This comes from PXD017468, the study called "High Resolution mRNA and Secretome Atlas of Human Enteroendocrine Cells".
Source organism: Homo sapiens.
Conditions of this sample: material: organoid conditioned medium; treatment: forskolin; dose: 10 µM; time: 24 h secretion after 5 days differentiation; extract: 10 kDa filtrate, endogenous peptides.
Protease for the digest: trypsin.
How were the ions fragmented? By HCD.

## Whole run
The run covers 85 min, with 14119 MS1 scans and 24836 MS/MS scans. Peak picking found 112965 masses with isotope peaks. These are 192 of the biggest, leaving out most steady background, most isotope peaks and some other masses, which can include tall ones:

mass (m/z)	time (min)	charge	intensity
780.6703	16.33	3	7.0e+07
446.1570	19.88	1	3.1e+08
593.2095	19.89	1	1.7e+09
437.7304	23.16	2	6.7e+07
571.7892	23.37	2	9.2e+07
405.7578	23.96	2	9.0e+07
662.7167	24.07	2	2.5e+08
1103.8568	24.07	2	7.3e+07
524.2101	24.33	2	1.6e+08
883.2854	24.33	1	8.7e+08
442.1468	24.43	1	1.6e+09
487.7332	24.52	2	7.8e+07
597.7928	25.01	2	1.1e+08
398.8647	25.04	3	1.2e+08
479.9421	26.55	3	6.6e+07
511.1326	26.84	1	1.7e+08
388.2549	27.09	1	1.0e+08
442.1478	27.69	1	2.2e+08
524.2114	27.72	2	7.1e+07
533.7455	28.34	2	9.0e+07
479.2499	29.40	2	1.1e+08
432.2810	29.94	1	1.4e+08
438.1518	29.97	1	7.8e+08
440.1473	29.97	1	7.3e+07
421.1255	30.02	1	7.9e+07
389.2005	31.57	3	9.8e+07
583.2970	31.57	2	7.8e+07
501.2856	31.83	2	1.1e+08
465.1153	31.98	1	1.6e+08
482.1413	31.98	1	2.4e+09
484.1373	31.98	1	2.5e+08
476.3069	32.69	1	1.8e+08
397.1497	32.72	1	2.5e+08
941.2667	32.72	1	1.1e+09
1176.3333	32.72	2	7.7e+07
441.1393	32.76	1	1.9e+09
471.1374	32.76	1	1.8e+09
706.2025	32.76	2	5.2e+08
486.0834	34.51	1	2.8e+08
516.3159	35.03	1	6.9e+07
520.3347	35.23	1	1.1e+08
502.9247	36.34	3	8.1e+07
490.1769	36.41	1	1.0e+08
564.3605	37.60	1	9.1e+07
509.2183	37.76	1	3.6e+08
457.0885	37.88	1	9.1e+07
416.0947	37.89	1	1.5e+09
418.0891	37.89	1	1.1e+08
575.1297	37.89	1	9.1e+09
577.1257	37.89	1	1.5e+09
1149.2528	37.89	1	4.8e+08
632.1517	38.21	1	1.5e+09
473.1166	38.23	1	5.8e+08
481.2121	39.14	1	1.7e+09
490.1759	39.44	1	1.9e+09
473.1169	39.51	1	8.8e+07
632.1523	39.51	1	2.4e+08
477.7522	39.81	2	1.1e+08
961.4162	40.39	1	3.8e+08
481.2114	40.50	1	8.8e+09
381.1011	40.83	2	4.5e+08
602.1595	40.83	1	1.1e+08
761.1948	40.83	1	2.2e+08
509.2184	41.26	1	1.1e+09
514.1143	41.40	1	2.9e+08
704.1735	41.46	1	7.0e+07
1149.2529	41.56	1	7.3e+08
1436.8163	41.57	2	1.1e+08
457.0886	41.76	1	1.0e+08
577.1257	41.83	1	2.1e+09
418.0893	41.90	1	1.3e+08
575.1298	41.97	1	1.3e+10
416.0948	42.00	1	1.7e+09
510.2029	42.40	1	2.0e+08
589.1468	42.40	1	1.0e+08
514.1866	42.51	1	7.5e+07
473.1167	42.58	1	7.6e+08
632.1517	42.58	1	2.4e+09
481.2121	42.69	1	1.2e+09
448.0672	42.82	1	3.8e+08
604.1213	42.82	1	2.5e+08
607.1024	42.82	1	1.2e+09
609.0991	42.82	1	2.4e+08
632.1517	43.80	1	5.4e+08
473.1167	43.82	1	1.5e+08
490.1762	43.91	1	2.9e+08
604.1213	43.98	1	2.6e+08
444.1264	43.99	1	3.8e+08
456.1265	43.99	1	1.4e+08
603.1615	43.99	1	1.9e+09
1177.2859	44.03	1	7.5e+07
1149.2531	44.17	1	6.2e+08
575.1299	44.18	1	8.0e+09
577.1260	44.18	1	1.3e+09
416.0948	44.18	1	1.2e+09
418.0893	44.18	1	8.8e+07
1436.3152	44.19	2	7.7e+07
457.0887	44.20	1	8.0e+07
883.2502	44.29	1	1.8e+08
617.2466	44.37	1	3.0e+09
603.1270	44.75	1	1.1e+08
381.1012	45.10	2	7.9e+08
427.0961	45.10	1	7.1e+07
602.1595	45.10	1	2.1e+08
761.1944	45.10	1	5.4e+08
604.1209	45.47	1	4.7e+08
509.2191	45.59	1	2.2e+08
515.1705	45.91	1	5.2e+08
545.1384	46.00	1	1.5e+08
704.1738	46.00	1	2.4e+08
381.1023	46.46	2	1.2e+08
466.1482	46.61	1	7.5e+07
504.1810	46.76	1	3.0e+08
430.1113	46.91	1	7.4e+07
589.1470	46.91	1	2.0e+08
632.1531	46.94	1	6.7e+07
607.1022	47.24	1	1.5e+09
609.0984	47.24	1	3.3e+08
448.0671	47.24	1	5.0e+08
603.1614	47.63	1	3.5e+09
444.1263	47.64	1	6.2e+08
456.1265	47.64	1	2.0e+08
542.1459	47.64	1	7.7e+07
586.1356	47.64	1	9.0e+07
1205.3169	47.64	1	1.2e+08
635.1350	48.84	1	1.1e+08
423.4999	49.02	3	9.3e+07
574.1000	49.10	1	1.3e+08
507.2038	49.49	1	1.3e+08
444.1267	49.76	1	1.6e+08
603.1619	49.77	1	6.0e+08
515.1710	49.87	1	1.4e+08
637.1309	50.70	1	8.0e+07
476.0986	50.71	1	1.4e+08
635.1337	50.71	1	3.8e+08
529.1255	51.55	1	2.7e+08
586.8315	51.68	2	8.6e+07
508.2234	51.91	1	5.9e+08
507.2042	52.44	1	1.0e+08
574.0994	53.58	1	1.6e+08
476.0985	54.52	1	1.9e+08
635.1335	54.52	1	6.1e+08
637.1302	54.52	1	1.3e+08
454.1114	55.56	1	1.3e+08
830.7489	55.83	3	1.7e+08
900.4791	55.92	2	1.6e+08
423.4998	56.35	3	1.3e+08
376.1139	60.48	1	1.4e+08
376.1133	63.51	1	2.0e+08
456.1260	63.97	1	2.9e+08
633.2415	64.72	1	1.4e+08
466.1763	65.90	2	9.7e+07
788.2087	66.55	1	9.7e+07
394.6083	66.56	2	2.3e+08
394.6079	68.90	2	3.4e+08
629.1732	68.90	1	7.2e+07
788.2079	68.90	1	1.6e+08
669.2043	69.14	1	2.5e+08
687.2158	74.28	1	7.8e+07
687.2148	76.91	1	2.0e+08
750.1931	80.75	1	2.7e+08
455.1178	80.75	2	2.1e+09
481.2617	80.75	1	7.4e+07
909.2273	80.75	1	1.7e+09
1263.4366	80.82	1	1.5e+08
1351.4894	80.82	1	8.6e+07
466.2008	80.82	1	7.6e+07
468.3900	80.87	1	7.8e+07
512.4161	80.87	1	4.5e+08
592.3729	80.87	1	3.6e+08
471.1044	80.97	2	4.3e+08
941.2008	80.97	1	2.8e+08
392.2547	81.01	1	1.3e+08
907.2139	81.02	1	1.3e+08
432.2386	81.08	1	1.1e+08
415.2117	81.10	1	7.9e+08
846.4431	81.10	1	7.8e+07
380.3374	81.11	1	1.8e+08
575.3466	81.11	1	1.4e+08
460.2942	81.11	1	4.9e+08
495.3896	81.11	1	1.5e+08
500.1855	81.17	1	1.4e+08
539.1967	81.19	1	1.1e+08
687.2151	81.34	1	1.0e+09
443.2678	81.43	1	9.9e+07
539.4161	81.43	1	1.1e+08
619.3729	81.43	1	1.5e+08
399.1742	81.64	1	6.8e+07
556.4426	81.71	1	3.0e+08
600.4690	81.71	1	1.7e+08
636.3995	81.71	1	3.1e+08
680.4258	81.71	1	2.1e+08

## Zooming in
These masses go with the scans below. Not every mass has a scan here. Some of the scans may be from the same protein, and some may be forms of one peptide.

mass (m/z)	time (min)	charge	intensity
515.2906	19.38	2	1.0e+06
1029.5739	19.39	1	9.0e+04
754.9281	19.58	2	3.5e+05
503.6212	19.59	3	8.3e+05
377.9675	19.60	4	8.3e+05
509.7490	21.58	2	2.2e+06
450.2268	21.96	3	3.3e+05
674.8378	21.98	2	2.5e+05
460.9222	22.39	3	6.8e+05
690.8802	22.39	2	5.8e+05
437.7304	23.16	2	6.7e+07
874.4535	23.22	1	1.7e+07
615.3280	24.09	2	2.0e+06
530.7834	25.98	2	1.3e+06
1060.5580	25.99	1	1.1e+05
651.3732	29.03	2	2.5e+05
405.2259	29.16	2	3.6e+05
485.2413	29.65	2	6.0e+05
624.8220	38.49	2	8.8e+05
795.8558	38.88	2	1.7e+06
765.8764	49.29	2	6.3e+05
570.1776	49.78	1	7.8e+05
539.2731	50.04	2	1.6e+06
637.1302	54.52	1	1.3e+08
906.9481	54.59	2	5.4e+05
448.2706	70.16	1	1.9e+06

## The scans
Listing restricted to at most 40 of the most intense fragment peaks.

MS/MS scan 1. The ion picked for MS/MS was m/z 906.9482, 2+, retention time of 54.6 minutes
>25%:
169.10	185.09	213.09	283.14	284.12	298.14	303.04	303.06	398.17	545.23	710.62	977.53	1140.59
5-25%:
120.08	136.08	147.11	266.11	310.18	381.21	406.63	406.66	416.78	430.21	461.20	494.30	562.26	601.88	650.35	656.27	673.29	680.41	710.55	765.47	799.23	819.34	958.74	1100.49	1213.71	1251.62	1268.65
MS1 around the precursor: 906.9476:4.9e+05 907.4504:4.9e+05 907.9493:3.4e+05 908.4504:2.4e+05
Interpreted peaks:
147.11: y1+
310.18: y2+
381.21: y3+
494.30: y4+
977.53: y9+
1140.59: y10+
1268.65: y11+
213.09: b2+
284.12: b3+
398.17: b4+
545.23: b5+
673.29: b6+
1251.62: y11-NH3+
266.11: b3-H2O+
656.27: b6-NH3+
819.34: b7-NH3+
185.09: a2+
169.10: int. PA
283.14: int. PAN
298.14: int. PAE
430.21: int. PANF
461.20: int. YPAE
120.08: imm. F
136.08: imm. Y
Shortlist:
  DPANFQYPAESVLAYK [99%]

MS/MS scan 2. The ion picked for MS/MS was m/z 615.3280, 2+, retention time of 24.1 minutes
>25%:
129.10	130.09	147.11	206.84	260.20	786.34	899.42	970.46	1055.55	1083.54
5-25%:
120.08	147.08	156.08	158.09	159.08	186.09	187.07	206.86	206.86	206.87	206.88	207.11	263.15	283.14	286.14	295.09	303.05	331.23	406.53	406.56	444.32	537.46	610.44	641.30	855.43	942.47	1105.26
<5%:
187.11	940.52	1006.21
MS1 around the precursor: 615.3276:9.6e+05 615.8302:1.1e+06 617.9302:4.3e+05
Interpreted peaks:
147.11: y1+
260.20: y2+
331.23: y3+
444.32: y4+
187.07: b2+
786.34: b7+
899.42: b8+
970.46: b9+
1083.54: b10+
129.10: y1-H2O+
130.09: y1-NH3+
159.08: a2+
942.47: a9+
1055.55: a10+
Shortlist:
  DAEQRGELAIK [50%]
  DAEQRGELALK [50%]

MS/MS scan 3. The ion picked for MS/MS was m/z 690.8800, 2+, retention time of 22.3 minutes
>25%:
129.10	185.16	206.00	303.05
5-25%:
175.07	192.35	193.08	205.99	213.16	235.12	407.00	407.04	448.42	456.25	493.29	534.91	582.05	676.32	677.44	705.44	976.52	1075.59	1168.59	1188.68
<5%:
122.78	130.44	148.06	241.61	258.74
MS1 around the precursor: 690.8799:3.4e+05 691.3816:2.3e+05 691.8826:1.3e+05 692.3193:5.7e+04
Interpreted peaks:
193.08: y2+
676.32: y7+
1168.59: y11+
213.16: b2+
705.44: b6+
1075.59: b10+
1188.68: b11+
175.07: y2-H2O+
185.16: a2+
677.44: a6+
Shortlist:
  VLKQVHPDTGISS [85%]
  none of these [15%]

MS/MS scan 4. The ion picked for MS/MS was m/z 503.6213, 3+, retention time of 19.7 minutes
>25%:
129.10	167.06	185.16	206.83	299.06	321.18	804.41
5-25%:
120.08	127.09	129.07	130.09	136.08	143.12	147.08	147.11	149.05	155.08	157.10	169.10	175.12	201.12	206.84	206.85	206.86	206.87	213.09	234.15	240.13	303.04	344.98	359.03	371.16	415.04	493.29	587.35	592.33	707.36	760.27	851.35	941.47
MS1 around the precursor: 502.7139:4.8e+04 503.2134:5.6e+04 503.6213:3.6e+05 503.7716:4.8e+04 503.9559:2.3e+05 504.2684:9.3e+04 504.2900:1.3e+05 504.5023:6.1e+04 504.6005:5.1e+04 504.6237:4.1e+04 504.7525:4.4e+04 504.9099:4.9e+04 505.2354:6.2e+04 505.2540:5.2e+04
Interpreted peaks:
147.11: y1+
234.15: y2+
321.18: y3+
592.33: y6+
707.36: y7+
804.41: y8+
941.47: y9+
129.10: y1-H2O+
130.09: y1-NH3+
185.16: a2+
371.16: int. PDTG
493.29: int. KQVH
Shortlist:
  VLKQVHPDTGISSK [99%]

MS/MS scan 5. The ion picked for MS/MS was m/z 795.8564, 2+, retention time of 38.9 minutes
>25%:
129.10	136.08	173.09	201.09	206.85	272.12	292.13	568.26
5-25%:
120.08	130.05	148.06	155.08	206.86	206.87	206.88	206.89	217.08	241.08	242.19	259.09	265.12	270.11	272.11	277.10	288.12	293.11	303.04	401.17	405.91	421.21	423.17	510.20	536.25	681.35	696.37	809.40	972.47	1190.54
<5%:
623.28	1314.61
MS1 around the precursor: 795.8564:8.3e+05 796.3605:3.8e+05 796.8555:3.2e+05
Interpreted peaks:
148.06: y1+
277.10: y2+
568.26: y4+
681.35: y5+
809.40: y6+
972.47: y7+
1190.54: y9+
201.09: b2+
272.12: b3+
401.17: b4+
1314.61: b11+
130.05: y1-H2O+
259.09: y2-H2O+
173.09: a2+
217.08: int. ES
242.19: int. IK
265.12: int. YE-CO
270.11: int. AES-H2O
288.12: int. AES
292.13: int. YQ
293.11: int. YE
421.21: int. KYE
423.17: int. MYQ
510.20: int. SMYQ
536.25: int. MYQI
136.08: imm. Y
Shortlist:
  AEAESMYQIKYEE [99%]

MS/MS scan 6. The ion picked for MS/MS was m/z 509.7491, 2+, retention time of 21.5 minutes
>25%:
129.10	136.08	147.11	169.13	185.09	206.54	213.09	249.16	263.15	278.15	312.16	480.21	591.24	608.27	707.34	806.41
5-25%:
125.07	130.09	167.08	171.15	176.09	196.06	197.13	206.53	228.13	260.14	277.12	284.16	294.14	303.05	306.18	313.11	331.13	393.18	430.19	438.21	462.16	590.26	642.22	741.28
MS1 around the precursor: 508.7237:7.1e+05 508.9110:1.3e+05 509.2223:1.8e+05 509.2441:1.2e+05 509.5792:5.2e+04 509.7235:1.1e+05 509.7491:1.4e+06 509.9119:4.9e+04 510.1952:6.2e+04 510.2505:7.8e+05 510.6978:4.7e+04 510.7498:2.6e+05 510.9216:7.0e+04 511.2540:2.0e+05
Interpreted peaks:
147.11: y1+
278.15: y2+
393.18: y3+
480.21: y4+
608.27: y5+
707.34: y6+
806.41: y7+
213.09: b2+
312.16: b3+
129.10: y1-H2O+
130.09: y1-NH3+
260.14: y2-H2O+
590.26: y5-H2O+
591.24: y5-NH3+
294.14: b3-H2O+
185.09: a2+
284.16: a3+
169.13: int. PV-CO
197.13: int. PV
228.13: int. VQ
313.11: int. QSD-H2O
331.13: int. QSD
430.19: int. VQSD
462.16: int. QSDM
Shortlist:
  DPVVQSDMK [99%]

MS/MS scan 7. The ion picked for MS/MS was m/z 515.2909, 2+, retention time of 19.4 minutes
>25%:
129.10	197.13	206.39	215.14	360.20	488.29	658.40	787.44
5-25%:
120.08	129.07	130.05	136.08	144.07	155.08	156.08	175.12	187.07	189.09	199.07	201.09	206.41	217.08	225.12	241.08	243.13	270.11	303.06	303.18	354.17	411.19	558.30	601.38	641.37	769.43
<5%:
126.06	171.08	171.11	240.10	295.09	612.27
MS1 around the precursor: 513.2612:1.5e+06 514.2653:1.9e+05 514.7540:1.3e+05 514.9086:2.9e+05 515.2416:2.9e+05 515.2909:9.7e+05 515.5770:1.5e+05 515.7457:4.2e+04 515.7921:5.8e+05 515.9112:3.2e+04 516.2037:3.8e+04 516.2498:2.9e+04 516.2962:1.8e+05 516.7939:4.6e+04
Interpreted peaks:
175.12: y1+
303.18: y2+
360.20: y3+
488.29: y4+
601.38: y5+
658.40: y6+
787.44: y7+
243.13: b2+
641.37: y6-NH3+
769.43: y7-H2O+
225.12: b2-H2O+
354.17: b3-H2O+
411.19: b4-H2O+
215.14: a2+
171.11: int. GL
187.07: int. EG
Shortlist:
  EIEGLKGQR [99%]

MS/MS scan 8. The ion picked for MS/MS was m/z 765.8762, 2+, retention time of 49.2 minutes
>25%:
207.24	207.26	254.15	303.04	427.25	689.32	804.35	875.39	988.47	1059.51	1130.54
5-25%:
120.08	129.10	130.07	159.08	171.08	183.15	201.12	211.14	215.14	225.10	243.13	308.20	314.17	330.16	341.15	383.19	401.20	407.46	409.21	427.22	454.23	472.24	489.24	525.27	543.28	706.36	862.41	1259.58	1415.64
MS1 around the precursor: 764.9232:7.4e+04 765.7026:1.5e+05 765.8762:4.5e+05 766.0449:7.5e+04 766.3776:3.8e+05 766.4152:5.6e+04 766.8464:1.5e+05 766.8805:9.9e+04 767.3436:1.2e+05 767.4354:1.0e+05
Interpreted peaks:
489.24: y4+
689.32: y6+
804.35: y7+
875.39: y8+
988.47: y9+
1059.51: y10+
1130.54: y11+
1259.58: y12+
159.08: b2+
401.20: b4+
472.24: b5+
543.28: b6+
254.15: b3-H2O+
383.19: b4-H2O+
454.23: b5-H2O+
525.27: b6-H2O+
201.12: int. SL
215.14: int. LE-CO
243.13: int. LE
314.17: int. LEA
330.16: int. SLE
Shortlist:
  ASLEAAIADAEQRGE [99%]

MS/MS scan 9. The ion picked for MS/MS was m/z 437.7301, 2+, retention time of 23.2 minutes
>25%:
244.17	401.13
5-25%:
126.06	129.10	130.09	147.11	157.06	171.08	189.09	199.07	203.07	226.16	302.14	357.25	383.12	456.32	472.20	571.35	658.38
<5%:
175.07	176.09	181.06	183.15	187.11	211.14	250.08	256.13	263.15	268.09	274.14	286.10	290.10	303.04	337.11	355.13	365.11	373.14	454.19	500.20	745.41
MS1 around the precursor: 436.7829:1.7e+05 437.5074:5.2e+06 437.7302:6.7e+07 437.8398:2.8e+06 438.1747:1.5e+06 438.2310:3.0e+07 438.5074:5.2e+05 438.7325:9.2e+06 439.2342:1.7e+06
Interpreted peaks:
147.11: y1+
244.17: y2+
357.25: y3+
456.32: y4+
571.35: y5+
658.38: y6+
745.41: y7+
129.10: y1-H2O+
130.09: y1-NH3+
226.16: y2-H2O+
199.07: b2-H2O+
286.10: b3-H2O+
401.13: b4-H2O+
500.20: b5-H2O+
189.09: a2+
157.06: int. SS-H2O
175.07: int. SS
183.15: int. LP-CO
203.07: int. SD
211.14: int. LP
290.10: int. SSD
302.14: int. SDV
Shortlist:
  ESSDVLPK [99%]

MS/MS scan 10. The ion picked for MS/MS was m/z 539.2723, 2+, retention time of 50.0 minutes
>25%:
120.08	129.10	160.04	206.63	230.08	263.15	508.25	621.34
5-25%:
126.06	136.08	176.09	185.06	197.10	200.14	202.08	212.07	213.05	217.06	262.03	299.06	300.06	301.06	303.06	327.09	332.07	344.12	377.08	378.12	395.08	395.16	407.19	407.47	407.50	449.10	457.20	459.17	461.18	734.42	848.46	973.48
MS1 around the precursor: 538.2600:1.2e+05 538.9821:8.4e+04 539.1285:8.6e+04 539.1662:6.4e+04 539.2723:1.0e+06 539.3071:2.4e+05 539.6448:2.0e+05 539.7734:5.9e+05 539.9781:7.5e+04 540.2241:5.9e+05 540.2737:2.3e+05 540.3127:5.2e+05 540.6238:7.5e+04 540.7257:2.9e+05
Interpreted peaks:
508.25: y4+
621.34: y5+
734.42: y6+
848.46: y7+
230.08: b2+
344.12: b3+
457.20: b4+
212.07: b2-H2O+
213.05: b2-NH3+
327.09: b3-NH3+
202.08: a2+
120.08: imm. F
Shortlist:
  DNNLLGRFE [99%]

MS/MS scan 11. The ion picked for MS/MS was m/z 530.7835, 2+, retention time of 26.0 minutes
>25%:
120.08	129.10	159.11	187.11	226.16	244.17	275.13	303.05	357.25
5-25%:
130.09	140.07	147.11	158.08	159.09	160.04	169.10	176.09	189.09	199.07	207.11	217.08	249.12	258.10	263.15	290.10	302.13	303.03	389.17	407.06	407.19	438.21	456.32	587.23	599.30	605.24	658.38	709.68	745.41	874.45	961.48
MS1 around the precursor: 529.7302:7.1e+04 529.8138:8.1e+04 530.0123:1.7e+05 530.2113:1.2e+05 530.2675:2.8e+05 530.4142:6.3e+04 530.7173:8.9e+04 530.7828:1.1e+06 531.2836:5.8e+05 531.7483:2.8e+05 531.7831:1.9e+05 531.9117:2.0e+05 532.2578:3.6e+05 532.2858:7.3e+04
Against scan 9, this peptide measures about 186.11 Da heavier. Shared peaks include that scan's y1+, y2+, y3+, y4+, y6+ and y7+.
Interpreted peaks:
147.11: y1+
244.17: y2+
357.25: y3+
456.32: y4+
658.38: y6+
745.41: y7+
874.45: y8+
961.48: y9+
187.11: b2+
605.24: b6+
129.10: y1-H2O+
130.09: y1-NH3+
226.16: y2-H2O+
169.10: b2-H2O+
587.23: b6-H2O+
159.11: a2+
189.09: int. SE-CO
199.07: int. SE-H2O
217.08: int. SE
290.10: int. SSD
302.13: int. SDV
389.17: int. SSDV
Shortlist:
  VSESSDVLPK [99%]

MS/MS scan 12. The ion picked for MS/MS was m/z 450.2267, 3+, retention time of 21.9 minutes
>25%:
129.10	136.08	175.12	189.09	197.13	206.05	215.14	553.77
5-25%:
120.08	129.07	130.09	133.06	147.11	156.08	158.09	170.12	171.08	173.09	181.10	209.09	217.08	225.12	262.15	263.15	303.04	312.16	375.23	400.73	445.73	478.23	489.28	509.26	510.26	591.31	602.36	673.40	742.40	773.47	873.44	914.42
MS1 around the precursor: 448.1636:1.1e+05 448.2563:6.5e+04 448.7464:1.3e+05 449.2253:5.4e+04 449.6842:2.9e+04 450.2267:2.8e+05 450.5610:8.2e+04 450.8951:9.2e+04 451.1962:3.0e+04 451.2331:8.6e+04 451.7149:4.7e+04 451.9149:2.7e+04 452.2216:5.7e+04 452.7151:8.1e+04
Interpreted peaks:
175.12: y1+
262.15: y2+
375.23: y3+
489.28: y4+
445.73: y7++
510.26: y8++
553.77: y9++
158.09: y1-NH3+
742.40: y6-NH3+
873.44: y7-NH3+
225.12: b2-H2O+
312.16: b3-H2O+
215.14: a2+
Shortlist:
  EISEMNRNISR [99%]

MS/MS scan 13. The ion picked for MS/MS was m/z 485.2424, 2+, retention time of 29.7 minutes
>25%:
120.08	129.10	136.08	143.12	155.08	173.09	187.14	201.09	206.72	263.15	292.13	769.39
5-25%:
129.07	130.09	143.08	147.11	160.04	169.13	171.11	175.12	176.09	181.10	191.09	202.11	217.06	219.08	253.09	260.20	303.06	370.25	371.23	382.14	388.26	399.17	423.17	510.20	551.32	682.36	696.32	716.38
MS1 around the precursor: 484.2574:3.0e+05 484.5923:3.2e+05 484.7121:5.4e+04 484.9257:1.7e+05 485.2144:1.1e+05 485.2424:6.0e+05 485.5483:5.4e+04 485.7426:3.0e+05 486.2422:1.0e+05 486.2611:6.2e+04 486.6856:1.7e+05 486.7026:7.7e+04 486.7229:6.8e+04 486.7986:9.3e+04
Interpreted peaks:
147.11: y1+
260.20: y2+
388.26: y3+
551.32: y4+
682.36: y5+
769.39: y6+
201.09: b2+
129.10: y1-H2O+
130.09: y1-NH3+
370.25: y3-H2O+
371.23: y3-NH3+
173.09: a2+
382.14: int. SMY
423.17: int. MYQ
510.20: int. SMYQ
136.08: imm. Y
Shortlist:
  AESMYQIK [99%]

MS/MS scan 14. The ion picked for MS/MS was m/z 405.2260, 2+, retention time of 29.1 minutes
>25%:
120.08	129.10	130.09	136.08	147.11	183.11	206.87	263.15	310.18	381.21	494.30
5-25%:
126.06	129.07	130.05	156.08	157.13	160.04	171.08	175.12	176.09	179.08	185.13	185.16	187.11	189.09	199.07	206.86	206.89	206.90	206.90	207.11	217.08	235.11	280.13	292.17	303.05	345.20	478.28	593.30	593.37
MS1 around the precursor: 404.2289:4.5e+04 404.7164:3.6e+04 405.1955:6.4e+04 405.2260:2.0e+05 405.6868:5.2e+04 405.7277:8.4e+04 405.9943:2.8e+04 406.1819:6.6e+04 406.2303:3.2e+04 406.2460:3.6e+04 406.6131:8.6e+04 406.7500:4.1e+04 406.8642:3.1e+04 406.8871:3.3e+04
Against scan 1, the neutral mass is about 1003.44 Da lighter. Recurring here: scan 1's y1+, y2+, y3+ and y4+.
Interpreted peaks:
147.11: y1+
310.18: y2+
381.21: y3+
494.30: y4+
593.37: y5+
217.08: b2+
129.10: y1-H2O+
130.09: y1-NH3+
292.17: y2-H2O+
199.07: b2-H2O+
189.09: a2+
136.08: imm. Y
Shortlist:
  ESVLAYK [99%]

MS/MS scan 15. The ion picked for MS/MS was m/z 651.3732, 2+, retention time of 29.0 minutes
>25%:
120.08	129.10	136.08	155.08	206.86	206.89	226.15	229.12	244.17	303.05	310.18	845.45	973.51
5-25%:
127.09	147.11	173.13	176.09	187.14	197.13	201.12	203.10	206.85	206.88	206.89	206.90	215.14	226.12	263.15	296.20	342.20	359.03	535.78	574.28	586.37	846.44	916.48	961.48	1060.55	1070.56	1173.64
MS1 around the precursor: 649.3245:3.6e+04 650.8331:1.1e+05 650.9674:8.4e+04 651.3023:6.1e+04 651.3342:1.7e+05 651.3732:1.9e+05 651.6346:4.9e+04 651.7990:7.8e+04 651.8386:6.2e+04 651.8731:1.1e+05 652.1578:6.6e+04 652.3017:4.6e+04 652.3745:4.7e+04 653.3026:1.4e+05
Relative to scan 11, the neutral mass is about 241.18 Da heavier. The peaks in common include that scan's y1+, y2+ and y9+.
Interpreted peaks:
147.11: y1+
244.17: y2+
961.48: y9+
1060.55: y10+
1173.64: y11+
129.10: y1-H2O+
226.15: y2-H2O+
Shortlist:
  KLVSESSDVLPK [90%]

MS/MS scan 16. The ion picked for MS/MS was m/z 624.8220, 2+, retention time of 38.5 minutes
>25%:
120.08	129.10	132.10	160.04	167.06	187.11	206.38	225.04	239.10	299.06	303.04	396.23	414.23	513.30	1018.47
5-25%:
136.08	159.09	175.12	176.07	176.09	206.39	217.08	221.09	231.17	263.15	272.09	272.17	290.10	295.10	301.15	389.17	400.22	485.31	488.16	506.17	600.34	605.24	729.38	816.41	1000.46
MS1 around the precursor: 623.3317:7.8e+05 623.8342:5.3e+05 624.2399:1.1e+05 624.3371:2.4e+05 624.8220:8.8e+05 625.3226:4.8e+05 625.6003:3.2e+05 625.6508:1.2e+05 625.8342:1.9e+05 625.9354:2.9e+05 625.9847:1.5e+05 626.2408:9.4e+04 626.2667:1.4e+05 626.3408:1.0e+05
Interpreted peaks:
132.10: y1+
231.17: y2+
301.15: b3+
414.23: b4+
513.30: b5+
600.34: b6+
729.38: b7+
816.41: b8+
1018.47: b10+
396.23: b4-H2O+
1000.46: b10-H2O+
485.31: a5+
272.09: int. SSD-H2O
290.10: int. SSD
389.17: int. SSDV
Shortlist:
  DGKLVSESSDVL [99%]

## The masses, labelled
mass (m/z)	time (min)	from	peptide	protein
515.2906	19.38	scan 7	EIEGLKGQR	KRT8 (or a close relative)
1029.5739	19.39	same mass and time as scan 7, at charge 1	EIEGLKGQR	KRT8 (or a close relative)
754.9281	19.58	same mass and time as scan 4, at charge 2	VLKQVHPDTGISSK	H2BC9 (or a close relative)
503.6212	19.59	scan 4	VLKQVHPDTGISSK	H2BC9 (or a close relative)
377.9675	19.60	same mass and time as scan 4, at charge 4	VLKQVHPDTGISSK	H2BC9 (or a close relative)
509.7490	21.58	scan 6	DPVVQSDMK	HSPA1A
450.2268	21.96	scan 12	EISEMNRNISR	KRT8 (or a close relative)
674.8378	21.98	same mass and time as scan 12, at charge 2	EISEMNRNISR	KRT8 (or a close relative)
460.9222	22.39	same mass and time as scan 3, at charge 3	VLKQVHPDTGISS	H2BC9 (or a close relative)
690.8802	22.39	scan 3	VLKQVHPDTGISS	H2BC9 (or a close relative)
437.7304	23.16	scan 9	ESSDVLPK	KRT8 (or a close relative)
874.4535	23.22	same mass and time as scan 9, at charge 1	ESSDVLPK	KRT8 (or a close relative)
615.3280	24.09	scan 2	DAEQRGELAIK (I or L uncertain)	KRT8 (or a close relative)
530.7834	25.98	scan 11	VSESSDVLPK	KRT8 (or a close relative)
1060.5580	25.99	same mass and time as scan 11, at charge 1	VSESSDVLPK	KRT8 (or a close relative)
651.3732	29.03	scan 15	KLVSESSDVLPK	KRT8 (or a close relative)
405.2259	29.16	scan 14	ESVLAYK	NQO1
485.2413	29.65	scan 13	AESMYQIK	KRT8 (or a close relative)
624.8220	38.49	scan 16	DGKLVSESSDVL	KRT8 (or a close relative)
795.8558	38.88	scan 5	AEAESMYQIKYEE	KRT8 (or a close relative)
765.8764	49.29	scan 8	ASLEAAIADAEQRGE	KRT8 (or a close relative)
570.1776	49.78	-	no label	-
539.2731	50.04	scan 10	DNNLLGRFE	HSPA1A (or a close relative)
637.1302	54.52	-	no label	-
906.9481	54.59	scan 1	DPANFQYPAESVLAYK	NQO1
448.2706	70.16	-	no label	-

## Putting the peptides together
- Scans 1 and 14: 2 peptides of NAD(P)H dehydrogenase [quinone] 1 (NQO1, P15559). These scans cover residues 62-77 of its 274 residues.
- Scans 2, 5, 7, 8, 9, 11, 12, 13, 15 and 16: 10 peptides of Keratin, type II cytoskeletal 8 (KRT8, P05787). These scans cover residues 276-288, 306-316, 320-347 and 470-483 of its 483 residues. 1 of the peptides could also come from a close relative.
- Scans 3 and 4: 2 peptides of Histone H2B type 1-H (H2BC9, Q93079). These scans cover residues 45-58 of its 126 residues. Each could also come from a close relative.
- Scans 6 and 10: 2 peptides of Heat shock 70 kDa protein 1A (HSPA1A, P0DMV8). These scans cover residues 80-88 and 452-460 of its 641 residues. 1 of the peptides could also come from a close relative.